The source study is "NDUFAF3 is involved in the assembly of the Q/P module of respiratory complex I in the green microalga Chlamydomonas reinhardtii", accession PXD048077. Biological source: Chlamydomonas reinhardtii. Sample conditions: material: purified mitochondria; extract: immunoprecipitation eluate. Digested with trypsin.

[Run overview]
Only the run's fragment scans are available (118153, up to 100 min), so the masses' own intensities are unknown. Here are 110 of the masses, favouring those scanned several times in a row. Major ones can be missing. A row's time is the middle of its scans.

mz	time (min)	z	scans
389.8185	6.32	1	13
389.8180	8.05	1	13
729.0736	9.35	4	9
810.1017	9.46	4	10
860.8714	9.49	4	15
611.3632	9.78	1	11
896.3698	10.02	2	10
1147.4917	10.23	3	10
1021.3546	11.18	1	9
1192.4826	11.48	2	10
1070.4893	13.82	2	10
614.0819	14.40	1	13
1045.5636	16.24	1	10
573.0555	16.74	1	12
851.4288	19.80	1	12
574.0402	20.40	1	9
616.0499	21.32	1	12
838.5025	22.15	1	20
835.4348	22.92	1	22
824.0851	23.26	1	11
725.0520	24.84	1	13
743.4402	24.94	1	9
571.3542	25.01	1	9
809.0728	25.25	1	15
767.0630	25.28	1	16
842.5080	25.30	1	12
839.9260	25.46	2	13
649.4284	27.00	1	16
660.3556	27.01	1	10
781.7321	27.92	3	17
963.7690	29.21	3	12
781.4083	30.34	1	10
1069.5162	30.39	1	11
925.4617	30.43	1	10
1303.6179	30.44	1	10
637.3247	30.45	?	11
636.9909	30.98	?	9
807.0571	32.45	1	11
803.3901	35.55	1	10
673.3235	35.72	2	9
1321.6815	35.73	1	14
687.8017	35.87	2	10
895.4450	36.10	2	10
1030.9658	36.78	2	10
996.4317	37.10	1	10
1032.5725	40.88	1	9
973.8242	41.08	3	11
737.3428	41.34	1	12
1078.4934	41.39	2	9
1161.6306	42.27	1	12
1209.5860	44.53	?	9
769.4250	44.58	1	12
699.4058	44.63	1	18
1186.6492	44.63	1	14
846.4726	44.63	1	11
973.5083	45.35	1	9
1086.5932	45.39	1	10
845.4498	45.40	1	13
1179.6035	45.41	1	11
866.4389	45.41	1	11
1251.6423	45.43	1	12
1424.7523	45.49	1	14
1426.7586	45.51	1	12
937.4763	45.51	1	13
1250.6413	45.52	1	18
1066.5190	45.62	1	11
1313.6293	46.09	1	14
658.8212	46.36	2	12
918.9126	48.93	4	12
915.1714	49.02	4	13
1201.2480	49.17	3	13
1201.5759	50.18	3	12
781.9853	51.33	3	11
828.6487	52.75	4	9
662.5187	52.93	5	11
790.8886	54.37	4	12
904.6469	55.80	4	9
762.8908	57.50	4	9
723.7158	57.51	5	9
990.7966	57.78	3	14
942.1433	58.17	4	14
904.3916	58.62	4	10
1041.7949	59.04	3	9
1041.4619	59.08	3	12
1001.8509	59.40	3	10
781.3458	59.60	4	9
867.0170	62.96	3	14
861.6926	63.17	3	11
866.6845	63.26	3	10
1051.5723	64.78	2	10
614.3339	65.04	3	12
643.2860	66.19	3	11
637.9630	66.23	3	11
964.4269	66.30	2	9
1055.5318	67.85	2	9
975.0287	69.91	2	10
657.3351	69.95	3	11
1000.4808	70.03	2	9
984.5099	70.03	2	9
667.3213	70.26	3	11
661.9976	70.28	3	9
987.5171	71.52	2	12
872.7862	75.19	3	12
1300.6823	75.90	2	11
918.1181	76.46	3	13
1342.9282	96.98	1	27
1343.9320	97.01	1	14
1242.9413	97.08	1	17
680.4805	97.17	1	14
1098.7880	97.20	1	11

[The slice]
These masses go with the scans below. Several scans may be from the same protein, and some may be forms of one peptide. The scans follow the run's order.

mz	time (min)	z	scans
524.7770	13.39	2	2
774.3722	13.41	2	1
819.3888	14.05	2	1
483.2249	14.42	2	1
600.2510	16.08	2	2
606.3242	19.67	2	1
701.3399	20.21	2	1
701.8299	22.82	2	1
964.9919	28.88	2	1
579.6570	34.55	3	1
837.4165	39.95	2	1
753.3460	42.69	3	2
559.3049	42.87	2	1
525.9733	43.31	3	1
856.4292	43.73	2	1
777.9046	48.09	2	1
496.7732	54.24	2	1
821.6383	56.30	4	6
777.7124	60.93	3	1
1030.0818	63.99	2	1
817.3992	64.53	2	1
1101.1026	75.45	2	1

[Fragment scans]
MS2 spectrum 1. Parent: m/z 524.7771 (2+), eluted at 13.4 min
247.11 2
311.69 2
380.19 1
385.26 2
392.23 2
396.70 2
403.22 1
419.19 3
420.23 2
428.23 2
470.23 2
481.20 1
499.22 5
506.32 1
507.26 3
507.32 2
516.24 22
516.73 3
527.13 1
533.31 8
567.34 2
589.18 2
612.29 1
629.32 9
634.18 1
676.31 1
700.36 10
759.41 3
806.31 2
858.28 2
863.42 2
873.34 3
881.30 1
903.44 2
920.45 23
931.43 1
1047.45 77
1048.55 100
Candidate sequences:
1) KGYAIPEDR | 99%
Source protein: Mitochondrial NADH:ubiquinone oxidoreductase 10 kDa subunit (CHLRE_13g571150v5, Q6QAY2)
Annotated peaks: y_3 at 419.19, b_4 at 420.23, y_4-NH3 at 499.22, y_4 at 516.24, b_5 at 533.31, y_5-NH3 at 612.29, y_5 at 629.32, y_6 at 700.36, b_7 at 759.41, y_7 at 863.42, y_8 at 920.45, p at 1048.55

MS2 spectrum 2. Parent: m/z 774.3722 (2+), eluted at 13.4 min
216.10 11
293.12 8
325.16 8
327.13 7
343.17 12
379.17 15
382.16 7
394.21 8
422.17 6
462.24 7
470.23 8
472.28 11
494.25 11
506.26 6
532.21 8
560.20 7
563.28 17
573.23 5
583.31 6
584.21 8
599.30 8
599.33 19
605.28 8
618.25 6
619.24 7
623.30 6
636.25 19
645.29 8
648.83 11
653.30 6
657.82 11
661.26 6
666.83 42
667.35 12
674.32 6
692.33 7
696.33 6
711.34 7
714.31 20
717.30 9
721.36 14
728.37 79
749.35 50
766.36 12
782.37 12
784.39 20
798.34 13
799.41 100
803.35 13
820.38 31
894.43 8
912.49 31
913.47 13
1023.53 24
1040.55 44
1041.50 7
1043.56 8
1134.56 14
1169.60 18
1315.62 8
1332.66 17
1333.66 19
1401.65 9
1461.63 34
Candidate sequences:
1) QLRSGAGQ[+0.9840]LAGEAMSA | 25%
2) Q[+0.9840]LRSGAGQLAGEAMSA | 20%
Source protein: BFN domain-containing protein (CHLRE_16g663700v5, A0A2K3CTQ3), if the peptide is right
Annotated peaks for the leading candidate: y_4 at 379.17, y_7-H2O at 618.25, y_14-NH3²⁺ at 645.29, y_8 at 749.35, b_8-NH3 at 782.37, b_8 at 799.41, b_9 at 912.49, b_11 at 1040.55, b_12 at 1169.60

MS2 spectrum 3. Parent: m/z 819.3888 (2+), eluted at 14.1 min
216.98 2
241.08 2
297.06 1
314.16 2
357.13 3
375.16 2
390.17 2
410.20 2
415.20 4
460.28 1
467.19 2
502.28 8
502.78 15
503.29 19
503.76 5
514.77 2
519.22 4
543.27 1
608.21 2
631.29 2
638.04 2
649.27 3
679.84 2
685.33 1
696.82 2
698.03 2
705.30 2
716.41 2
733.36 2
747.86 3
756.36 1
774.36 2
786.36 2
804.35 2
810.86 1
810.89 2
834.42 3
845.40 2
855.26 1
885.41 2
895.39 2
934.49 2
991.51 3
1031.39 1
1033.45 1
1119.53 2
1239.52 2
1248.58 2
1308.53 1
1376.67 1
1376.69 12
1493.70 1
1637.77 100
Candidate sequences:
1) TC[+57.0215]KEEGVTDSALEAK | 90%
Source protein: Peroxisomal biogenesis factor 11 (CHLRE_12g540500v5, A0A2K3D6X8)
Annotated peaks: y_4 at 460.28, b_4 at 519.22, y_13-H2O²⁺ at 679.84, b_6 at 705.30, y_7 at 733.36, b_7-H2O at 786.36, b_7 at 804.35, p-NH3²⁺ at 810.86, y_8 at 834.42, y_12 at 1248.58, y_13 at 1376.69, p at 1637.77

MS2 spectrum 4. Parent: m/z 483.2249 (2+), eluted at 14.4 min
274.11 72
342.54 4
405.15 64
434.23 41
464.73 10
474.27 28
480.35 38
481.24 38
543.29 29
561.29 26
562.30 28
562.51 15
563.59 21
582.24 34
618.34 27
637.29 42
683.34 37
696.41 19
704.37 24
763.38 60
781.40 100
Candidate sequences:
1) SDAMSEGLR | 98%
Source protein: AAA+ ATPase domain-containing protein (CHLRE_03g144967v5, A0A2K3DV76)
Annotated peaks: b_3 at 274.11, b_4 at 405.15, y_4 at 474.27, y_5-H2O at 543.29, y_5 at 561.29, y_7 at 763.38

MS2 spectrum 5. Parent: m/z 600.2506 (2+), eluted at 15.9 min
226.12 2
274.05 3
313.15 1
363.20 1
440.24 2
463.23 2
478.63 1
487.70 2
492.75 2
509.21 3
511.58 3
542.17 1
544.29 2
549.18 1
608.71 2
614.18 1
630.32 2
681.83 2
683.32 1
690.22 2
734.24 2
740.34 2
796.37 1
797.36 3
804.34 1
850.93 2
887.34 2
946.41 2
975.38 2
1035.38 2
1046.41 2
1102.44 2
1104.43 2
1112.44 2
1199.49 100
Candidate sequences: no confident match

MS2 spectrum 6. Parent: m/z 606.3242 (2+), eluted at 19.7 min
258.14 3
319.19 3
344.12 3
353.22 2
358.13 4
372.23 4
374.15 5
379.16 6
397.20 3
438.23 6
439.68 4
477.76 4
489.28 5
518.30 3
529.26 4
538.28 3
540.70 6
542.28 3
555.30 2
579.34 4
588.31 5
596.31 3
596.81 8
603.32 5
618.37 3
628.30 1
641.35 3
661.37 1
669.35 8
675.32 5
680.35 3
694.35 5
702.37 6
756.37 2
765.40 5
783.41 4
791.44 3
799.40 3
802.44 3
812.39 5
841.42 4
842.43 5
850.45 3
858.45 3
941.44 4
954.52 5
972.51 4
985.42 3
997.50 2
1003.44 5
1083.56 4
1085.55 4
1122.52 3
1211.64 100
Candidate sequences:
1) KELFAANQYK | 90%
Source protein: Mitochondrial NADH:ubiquinone oxidoreductase 10 kDa subunit (CHLRE_13g571150v5, Q6QAY2)
Annotated peaks: b_2 at 258.14, b_3-H2O at 353.22, y_3 at 438.23, y_8²⁺ at 477.76, b_4 at 518.30, y_9²⁺ at 542.28, y_6 at 694.35, y_7 at 841.42, y_8 at 954.52, y_9 at 1083.56, p at 1211.64

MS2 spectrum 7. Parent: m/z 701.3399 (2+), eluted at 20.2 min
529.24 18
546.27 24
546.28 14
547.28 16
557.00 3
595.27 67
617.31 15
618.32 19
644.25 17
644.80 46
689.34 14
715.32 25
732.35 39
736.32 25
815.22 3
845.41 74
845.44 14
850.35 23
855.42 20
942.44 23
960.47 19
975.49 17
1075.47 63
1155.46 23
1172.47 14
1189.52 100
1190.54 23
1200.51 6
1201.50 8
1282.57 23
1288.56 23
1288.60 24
Candidate sequences:
1) IVNDDLDAAYHR | 99%
Source protein: Guanylate kinase 1 (CHLRE_08g377350v5, A0A2K3DHS7)
Annotated peaks: y_9-H2O²⁺ at 529.24, y_4 at 546.28, y_10²⁺ at 595.27, y_5 at 617.31, y_11²⁺ at 644.80, y_6-NH3 at 715.32, y_6 at 732.35, y_7 at 845.41, y_8-H2O at 942.44, y_9 at 1075.47, y_10 at 1189.52, y_11 at 1288.60

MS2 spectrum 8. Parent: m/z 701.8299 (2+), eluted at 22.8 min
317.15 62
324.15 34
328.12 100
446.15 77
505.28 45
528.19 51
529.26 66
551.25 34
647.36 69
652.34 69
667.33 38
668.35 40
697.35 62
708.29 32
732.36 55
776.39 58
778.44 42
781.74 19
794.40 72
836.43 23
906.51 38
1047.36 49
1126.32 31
Candidate sequences:
1) TNTEYPPAPAAAAE | 90%
Source protein: GCK domain-containing protein (CHLRE_03g144827v5, A0A2K3DV93)
Annotated peaks: b_3 at 317.15, int PPAPAA at 505.28, y_6 at 529.26, y_8 at 697.35, y_9-H2O at 776.39, y_9 at 794.40

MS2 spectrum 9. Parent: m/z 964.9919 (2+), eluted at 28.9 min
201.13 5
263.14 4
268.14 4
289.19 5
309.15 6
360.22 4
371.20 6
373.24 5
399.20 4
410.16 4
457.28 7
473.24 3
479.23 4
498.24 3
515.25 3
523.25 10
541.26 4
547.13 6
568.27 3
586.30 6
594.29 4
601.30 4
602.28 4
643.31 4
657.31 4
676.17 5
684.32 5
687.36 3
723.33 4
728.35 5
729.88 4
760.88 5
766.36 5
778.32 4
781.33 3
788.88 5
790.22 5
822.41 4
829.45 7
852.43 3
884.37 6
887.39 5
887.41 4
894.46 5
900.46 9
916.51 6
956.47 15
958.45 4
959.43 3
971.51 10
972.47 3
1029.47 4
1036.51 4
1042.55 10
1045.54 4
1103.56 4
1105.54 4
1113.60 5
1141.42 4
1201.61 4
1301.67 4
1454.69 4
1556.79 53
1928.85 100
Candidate sequences:
1) DLGSPASTSAAAAAATEPAAAK | 99%
Source protein: Tim44-like domain-containing protein (CHLRE_12g511100v5, A0A2K3D2K2)
Annotated peaks: y_3 at 289.19, y_4 at 360.22, y_5 at 457.28, int PASTSA at 515.25, b_6-H2O at 523.25, b_6 at 541.26, y_7 at 687.36, y_19²⁺ at 822.41, y_9 at 829.45, b_10 at 887.41, y_10 at 900.46, p-NH3²⁺ at 956.47, b_11 at 958.45, y_11 at 971.51, b_12 at 1029.47, y_12 at 1042.55, y_13 at 1113.60, y_15 at 1301.67, b_17-H2O at 1454.69, y_18 at 1556.79

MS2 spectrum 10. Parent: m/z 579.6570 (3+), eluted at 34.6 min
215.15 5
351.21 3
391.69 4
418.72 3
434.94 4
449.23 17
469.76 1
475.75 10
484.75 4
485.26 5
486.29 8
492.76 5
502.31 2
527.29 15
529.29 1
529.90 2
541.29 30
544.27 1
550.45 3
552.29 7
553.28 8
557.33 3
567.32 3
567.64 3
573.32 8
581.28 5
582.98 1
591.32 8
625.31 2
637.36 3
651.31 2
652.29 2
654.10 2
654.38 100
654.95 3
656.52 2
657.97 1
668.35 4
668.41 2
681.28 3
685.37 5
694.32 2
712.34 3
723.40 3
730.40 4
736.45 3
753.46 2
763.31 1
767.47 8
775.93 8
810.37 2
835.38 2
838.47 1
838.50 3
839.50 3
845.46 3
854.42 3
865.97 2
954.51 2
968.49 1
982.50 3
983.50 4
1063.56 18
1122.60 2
Candidate sequences: no confident match

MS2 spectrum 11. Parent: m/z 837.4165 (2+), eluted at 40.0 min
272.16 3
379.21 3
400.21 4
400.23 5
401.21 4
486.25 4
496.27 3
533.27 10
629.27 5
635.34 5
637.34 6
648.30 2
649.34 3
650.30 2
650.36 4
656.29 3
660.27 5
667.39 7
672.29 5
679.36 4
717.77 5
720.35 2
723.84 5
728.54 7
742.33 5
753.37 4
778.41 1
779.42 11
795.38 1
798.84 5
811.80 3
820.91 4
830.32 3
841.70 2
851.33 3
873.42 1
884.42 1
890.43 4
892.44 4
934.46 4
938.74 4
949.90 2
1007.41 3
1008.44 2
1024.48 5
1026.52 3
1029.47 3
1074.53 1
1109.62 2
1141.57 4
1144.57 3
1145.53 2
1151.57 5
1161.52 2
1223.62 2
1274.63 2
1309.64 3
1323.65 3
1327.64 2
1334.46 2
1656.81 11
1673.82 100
Candidate sequences:
1) AVTQLHQTFDWAEK | 99%
Source protein: AAA+ ATPase domain-containing protein (CHLRE_03g144967v5, A0A2K3DV76)
Annotated peaks: b_3 at 272.16, b_4 at 400.23, b_5-NH3 at 496.27, y_4 at 533.27, y_5 at 648.30, b_6 at 650.36, b_7 at 778.41, y_6 at 795.38, y_8 at 1024.48, b_9 at 1026.52, b_10 at 1141.57, y_9 at 1161.52, y_10 at 1274.63, b_11-H2O at 1309.64, b_11 at 1327.64

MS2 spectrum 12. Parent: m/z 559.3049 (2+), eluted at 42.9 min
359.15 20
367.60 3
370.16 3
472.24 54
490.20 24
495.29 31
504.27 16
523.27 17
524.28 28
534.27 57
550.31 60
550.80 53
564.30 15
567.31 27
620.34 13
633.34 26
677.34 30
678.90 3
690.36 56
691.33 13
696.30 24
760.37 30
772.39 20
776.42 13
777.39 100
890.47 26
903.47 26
Candidate sequences:
1) QVISGVDLMR | 99%
Source protein: Uncharacterized protein (CHLRE_06g251400v5, A8HYN3)
Annotated peaks: int SGVD at 359.15, y_4 at 534.27, p-H2O²⁺ at 550.31, p-NH3²⁺ at 550.80, b_6-NH3 at 567.31, y_5 at 633.34, y_6 at 690.36, y_7-NH3 at 760.37, y_7 at 777.39, y_8 at 890.47

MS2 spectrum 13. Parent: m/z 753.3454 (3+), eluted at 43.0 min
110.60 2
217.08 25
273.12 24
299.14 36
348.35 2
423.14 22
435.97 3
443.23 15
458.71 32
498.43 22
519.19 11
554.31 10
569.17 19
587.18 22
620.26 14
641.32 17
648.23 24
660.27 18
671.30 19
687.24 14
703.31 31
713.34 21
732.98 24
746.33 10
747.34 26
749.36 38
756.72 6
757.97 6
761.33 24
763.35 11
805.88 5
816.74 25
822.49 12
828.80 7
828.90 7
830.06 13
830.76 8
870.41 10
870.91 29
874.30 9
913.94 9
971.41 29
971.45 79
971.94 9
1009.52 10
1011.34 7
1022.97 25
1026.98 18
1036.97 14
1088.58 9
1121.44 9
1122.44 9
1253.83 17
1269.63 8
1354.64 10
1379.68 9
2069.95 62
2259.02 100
Candidate sequences:
1) TSQN[+0.9840]SELNN[+0.9840]MQDLVEDYKK | 40%
2) TSQN[+0.9840]SELN[+0.9840]NMQDLVEDYKK | 35%
3) TSQN[+0.9840]SELNNMQ[+0.9840]DLVEDYKK | 10%
Annotated peaks for the leading candidate: p-H2O³⁺ at 747.34, y_12²⁺ at 749.36, b_7 at 761.33, y_13²⁺ at 805.88, y_14²⁺ at 870.41, y_15²⁺ at 913.94, y_16²⁺ at 971.45, y_8 at 1009.52, b_10 at 1121.44, b_10 13C at 1122.44, y_17 at 2069.95

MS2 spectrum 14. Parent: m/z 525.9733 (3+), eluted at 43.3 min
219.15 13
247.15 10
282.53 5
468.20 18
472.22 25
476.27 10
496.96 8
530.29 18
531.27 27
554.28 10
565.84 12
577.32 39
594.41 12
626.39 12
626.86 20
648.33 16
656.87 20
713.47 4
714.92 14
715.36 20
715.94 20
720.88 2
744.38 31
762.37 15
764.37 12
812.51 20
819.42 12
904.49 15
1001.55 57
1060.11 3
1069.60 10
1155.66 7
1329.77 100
Candidate sequences:
1) FVVTKPEVVTDTLK | 90%
Source protein: Mitochondrial inner membrane translocase (CHLRE_10g434250v5, A0A2K3DA29)
Annotated peaks: a_2 at 219.15, y_4 at 476.27, y_5 at 577.32, y_12-NH3²⁺ at 656.87, y_13²⁺ at 714.92, y_8 at 904.49, y_9 at 1001.55, y_12 at 1329.77

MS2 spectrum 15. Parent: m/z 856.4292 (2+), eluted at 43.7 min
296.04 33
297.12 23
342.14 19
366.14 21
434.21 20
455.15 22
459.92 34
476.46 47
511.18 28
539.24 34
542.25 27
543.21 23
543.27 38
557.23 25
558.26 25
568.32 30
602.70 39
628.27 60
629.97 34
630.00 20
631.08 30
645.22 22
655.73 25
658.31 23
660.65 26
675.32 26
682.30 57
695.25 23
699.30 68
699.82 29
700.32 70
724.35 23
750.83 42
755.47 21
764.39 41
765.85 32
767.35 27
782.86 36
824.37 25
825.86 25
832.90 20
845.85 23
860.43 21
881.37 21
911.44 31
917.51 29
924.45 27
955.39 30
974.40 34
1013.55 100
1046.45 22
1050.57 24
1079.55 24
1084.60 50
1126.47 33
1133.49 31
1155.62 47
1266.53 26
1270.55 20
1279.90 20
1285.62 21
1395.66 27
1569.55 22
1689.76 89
Candidate sequences:
1) GQQQDAAPSGAGVAWLR | 60%
Source protein: Uncharacterized protein (CHLRE_10g457900v5, A0A2K3DBP1), if the peptide is right
Annotated peaks: b_3-NH3 at 297.12, b_5 at 557.23, b_6 at 628.27, b_7 at 699.30, y_10 at 1013.55, y_12 at 1155.62

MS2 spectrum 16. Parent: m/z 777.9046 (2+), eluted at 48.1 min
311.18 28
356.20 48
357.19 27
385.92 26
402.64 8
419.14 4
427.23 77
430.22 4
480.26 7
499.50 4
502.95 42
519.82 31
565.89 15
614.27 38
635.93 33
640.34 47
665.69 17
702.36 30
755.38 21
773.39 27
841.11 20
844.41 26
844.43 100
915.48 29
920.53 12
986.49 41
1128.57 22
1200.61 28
Candidate sequences:
1) AAAAAAAAAAAAAEAAAGGR | 90%
Source protein: Tr-type G domain-containing protein (CHLRE_08g376800v5, A0A2K3DHR8)
Annotated peaks: b_5 at 356.20, b_6 at 427.23, b_7-H2O at 480.26, b_9 at 640.34, y_8 at 702.36, y_9-H2O at 755.38, y_9 at 773.39, y_10 at 844.43, y_11 at 915.48, y_12 at 986.49, y_14 at 1128.57

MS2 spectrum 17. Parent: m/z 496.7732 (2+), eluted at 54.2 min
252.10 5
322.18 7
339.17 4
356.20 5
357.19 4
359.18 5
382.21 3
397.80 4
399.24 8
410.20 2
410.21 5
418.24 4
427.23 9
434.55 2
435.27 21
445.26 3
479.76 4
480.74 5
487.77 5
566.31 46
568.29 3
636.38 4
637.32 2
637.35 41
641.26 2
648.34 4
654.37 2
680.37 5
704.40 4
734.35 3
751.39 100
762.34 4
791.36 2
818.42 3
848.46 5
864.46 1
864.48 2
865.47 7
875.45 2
Candidate sequences:
1) GALNAMLFR | 99%
Source protein: AAA+ ATPase domain-containing protein (CHLRE_03g144967v5, A0A2K3DV76)
Annotated peaks: y_2 at 322.18, b_4-NH3 at 339.17, b_4 at 356.20, a_5 at 399.24, b_5-NH3 at 410.20, y_3-NH3 at 418.24, b_5 at 427.23, y_3 at 435.27, p-H2O²⁺ at 487.77, y_4 at 566.31, y_5 at 637.35, y_6 at 751.39, b_8 at 818.42, y_7 at 864.48

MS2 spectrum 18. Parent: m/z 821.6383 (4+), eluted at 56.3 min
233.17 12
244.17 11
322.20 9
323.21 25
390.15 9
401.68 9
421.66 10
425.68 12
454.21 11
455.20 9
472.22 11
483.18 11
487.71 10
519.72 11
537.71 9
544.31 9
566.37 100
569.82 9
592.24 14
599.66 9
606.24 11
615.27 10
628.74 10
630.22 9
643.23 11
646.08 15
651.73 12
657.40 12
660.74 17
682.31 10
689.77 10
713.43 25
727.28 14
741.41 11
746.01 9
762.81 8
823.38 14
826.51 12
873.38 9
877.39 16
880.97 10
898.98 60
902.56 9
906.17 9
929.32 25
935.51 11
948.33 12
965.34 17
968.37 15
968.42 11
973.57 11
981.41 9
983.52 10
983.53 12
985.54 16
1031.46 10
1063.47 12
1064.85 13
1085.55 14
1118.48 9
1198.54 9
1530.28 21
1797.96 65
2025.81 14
Candidate sequences: unassigned

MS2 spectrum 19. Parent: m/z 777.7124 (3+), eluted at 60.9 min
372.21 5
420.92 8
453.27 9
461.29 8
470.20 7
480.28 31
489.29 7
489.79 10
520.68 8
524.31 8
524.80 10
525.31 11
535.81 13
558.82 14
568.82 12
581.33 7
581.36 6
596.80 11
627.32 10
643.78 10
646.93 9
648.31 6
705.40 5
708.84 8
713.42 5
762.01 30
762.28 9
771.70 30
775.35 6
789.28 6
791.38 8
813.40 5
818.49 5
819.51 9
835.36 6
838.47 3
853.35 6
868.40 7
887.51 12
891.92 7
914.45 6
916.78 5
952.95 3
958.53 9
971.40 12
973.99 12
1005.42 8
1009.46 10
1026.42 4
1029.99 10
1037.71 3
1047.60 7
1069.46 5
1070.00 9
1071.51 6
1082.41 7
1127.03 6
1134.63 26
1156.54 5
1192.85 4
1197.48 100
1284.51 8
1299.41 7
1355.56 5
Candidate sequences:
1) HPLIFPLSAASPEC[+57.0215]SAEDAYR | 90%
Source protein: Uncharacterized protein (CHLRE_06g251400v5, A8HYN3)
Annotated peaks: b_8²⁺ at 453.27, b_4 at 461.29, b_10²⁺ at 524.31, b_11-H2O²⁺ at 558.82, b_6 at 705.40, p-H2O³⁺ at 771.70, b_7 at 818.49, b_8-H2O at 887.51, b_18-H2O²⁺ at 952.95, b_9-H2O at 958.53, y_8 at 971.40, b_10 at 1047.60, b_20-H2O²⁺ at 1070.00, y_9-H2O at 1082.41, b_11 at 1134.63, y_10 at 1197.48, y_11 at 1284.51, y_12 at 1355.56

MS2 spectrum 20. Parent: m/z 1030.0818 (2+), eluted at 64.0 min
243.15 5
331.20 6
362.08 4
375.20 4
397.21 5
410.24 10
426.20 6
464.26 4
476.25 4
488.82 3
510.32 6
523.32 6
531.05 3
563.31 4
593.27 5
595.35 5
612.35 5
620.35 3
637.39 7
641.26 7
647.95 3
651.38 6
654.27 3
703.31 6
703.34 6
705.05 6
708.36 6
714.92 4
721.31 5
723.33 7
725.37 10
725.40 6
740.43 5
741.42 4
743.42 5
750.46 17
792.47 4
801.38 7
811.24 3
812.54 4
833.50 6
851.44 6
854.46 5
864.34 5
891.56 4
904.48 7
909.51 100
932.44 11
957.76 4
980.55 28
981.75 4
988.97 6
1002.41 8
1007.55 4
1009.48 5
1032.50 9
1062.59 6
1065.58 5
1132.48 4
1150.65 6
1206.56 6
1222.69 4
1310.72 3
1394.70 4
Candidate sequences:
1) LQPALQVSELAPAPAVVAER | 90%
Source protein: Uncharacterized protein (CHLRE_10g457900v5, A0A2K3DBP1)
Annotated peaks: y_3 at 375.20, b_4 at 410.24, b_5 at 523.32, b_6 at 651.38, y_7 at 741.42, b_7 at 750.46, y_9 at 909.51, y_10 at 980.55, b_10-NH3 at 1062.59, b_11 at 1150.65, y_12 at 1222.69

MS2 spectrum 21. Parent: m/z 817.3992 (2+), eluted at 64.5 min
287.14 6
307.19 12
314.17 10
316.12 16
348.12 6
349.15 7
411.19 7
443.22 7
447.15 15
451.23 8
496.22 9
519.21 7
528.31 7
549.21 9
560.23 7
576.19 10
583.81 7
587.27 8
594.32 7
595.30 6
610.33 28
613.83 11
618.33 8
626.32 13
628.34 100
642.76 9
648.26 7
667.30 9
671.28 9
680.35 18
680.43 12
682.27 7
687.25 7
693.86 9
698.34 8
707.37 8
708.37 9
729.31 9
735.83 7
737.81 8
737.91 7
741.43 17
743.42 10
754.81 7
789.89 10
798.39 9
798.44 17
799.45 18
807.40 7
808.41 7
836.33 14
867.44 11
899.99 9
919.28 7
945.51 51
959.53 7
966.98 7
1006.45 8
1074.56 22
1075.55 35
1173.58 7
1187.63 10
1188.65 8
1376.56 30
Candidate sequences:
1) MDEALEFGLPGVAER | 90%
Source protein: AAA+ ATPase domain-containing protein (CHLRE_03g144967v5, A0A2K3DV76)
Annotated peaks: y_2-NH3 at 287.14, a_3 at 348.12, b_4 at 447.15, b_5 at 560.23, y_11²⁺ at 594.32, y_6-H2O at 610.33, y_6 at 628.34, b_6-H2O at 671.28, y_7 at 741.43, y_8 at 798.44, b_7 at 836.33, y_9 at 945.51, b_9 at 1006.45, y_10 at 1074.56, y_11 at 1187.63

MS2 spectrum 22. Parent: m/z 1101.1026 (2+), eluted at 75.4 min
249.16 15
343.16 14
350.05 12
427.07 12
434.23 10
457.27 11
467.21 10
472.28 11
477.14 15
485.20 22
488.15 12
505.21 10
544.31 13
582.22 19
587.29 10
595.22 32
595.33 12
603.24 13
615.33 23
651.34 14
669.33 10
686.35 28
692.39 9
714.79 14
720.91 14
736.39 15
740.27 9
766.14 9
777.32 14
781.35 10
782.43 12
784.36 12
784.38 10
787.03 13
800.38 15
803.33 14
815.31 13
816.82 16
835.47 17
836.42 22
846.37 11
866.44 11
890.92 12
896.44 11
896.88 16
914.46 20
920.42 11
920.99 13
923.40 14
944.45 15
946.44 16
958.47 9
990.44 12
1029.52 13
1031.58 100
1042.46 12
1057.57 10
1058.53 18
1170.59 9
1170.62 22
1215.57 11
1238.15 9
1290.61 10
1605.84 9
Candidate sequences:
1) VLVENMEELLPVVYTPTVR | 90%
Source protein: Uncharacterized protein (CHLRE_06g251400v5, A8HYN3)
Annotated peaks: int VEN at 343.16, y_4 at 472.28, b_6-NH3 at 669.33, b_6 at 686.35, y_6 at 736.39, y_7 at 835.47, b_8 at 944.45, y_9 at 1031.58, b_10 at 1170.62

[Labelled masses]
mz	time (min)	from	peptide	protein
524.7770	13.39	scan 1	KGYAIPEDR	Mitochondrial NADH:ubiquinone oxidoreductase 10 kDa subunit (Q6QAY2)
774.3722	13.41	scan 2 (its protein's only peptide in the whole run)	QLRSGAGQ[+0.9840]LAGEAMSA (only a guess)	BFN domain-containing protein (A0A2K3CTQ3), if the peptide is right (rests on one peptide)
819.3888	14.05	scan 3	TC[+57.0215]KEEGVTDSALEAK	Peroxisomal biogenesis factor 11 (A0A2K3D6X8)
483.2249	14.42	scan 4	SDAMSEGLR	AAA+ ATPase domain-containing protein (A0A2K3DV76)
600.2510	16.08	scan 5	unassigned	-
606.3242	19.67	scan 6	KELFAANQYK	Mitochondrial NADH:ubiquinone oxidoreductase 10 kDa subunit (Q6QAY2)
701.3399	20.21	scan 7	IVNDDLDAAYHR	Guanylate kinase 1 (A0A2K3DHS7)
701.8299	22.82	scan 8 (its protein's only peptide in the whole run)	TNTEYPPAPAAAAE	GCK domain-containing protein (A0A2K3DV93) (rests on one peptide)
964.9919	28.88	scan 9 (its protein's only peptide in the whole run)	DLGSPASTSAAAAAATEPAAAK	Tim44-like domain-containing protein (A0A2K3D2K2) (rests on one peptide)
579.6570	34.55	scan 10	unassigned	-
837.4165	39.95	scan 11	AVTQLHQTFDWAEK	AAA+ ATPase domain-containing protein (A0A2K3DV76)
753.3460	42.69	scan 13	TSQN[+0.9840]SELNN[+0.9840]MQDLVEDYKK (site uncertain)	-
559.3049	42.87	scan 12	QVISGVDLMR	Uncharacterized protein (A8HYN3)
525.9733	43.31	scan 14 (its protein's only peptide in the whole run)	FVVTKPEVVTDTLK	Mitochondrial inner membrane translocase (A0A2K3DA29) (rests on one peptide)
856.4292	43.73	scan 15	GQQQDAAPSGAGVAWLR (uncertain)	Uncharacterized protein (A0A2K3DBP1), if the peptide is right
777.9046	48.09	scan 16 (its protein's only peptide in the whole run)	AAAAAAAAAAAAAEAAAGGR	Tr-type G domain-containing protein (A0A2K3DHR8) (rests on one peptide)
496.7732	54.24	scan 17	GALNAMLFR	AAA+ ATPase domain-containing protein (A0A2K3DV76)
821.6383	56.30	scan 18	unassigned	-
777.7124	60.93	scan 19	HPLIFPLSAASPEC[+57.0215]SAEDAYR	Uncharacterized protein (A8HYN3)
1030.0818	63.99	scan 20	LQPALQVSELAPAPAVVAER	Uncharacterized protein (A0A2K3DBP1)
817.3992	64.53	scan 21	MDEALEFGLPGVAER	AAA+ ATPase domain-containing protein (A0A2K3DV76)
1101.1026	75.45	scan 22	VLVENMEELLPVVYTPTVR	Uncharacterized protein (A8HYN3)

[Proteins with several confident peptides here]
- Scans 1 and 6: 2 peptides of Mitochondrial NADH:ubiquinone oxidoreductase 10 kDa subunit (CHLRE_13g571150v5, Q6QAY2). These scans cover residues 68-86 of its 86 residues.
- Scans 4, 11, 17 and 21: 4 peptides of AAA+ ATPase domain-containing protein (CHLRE_03g144967v5, A0A2K3DV76). These scans cover residues 394-407, 427-444 and 472-486 of its 621 residues.
- Scans 12, 19 and 22: 3 peptides of Uncharacterized protein (CHLRE_06g251400v5, A8HYN3). These scans cover residues 67-76, 145-163 and 466-486 of its 617 residues.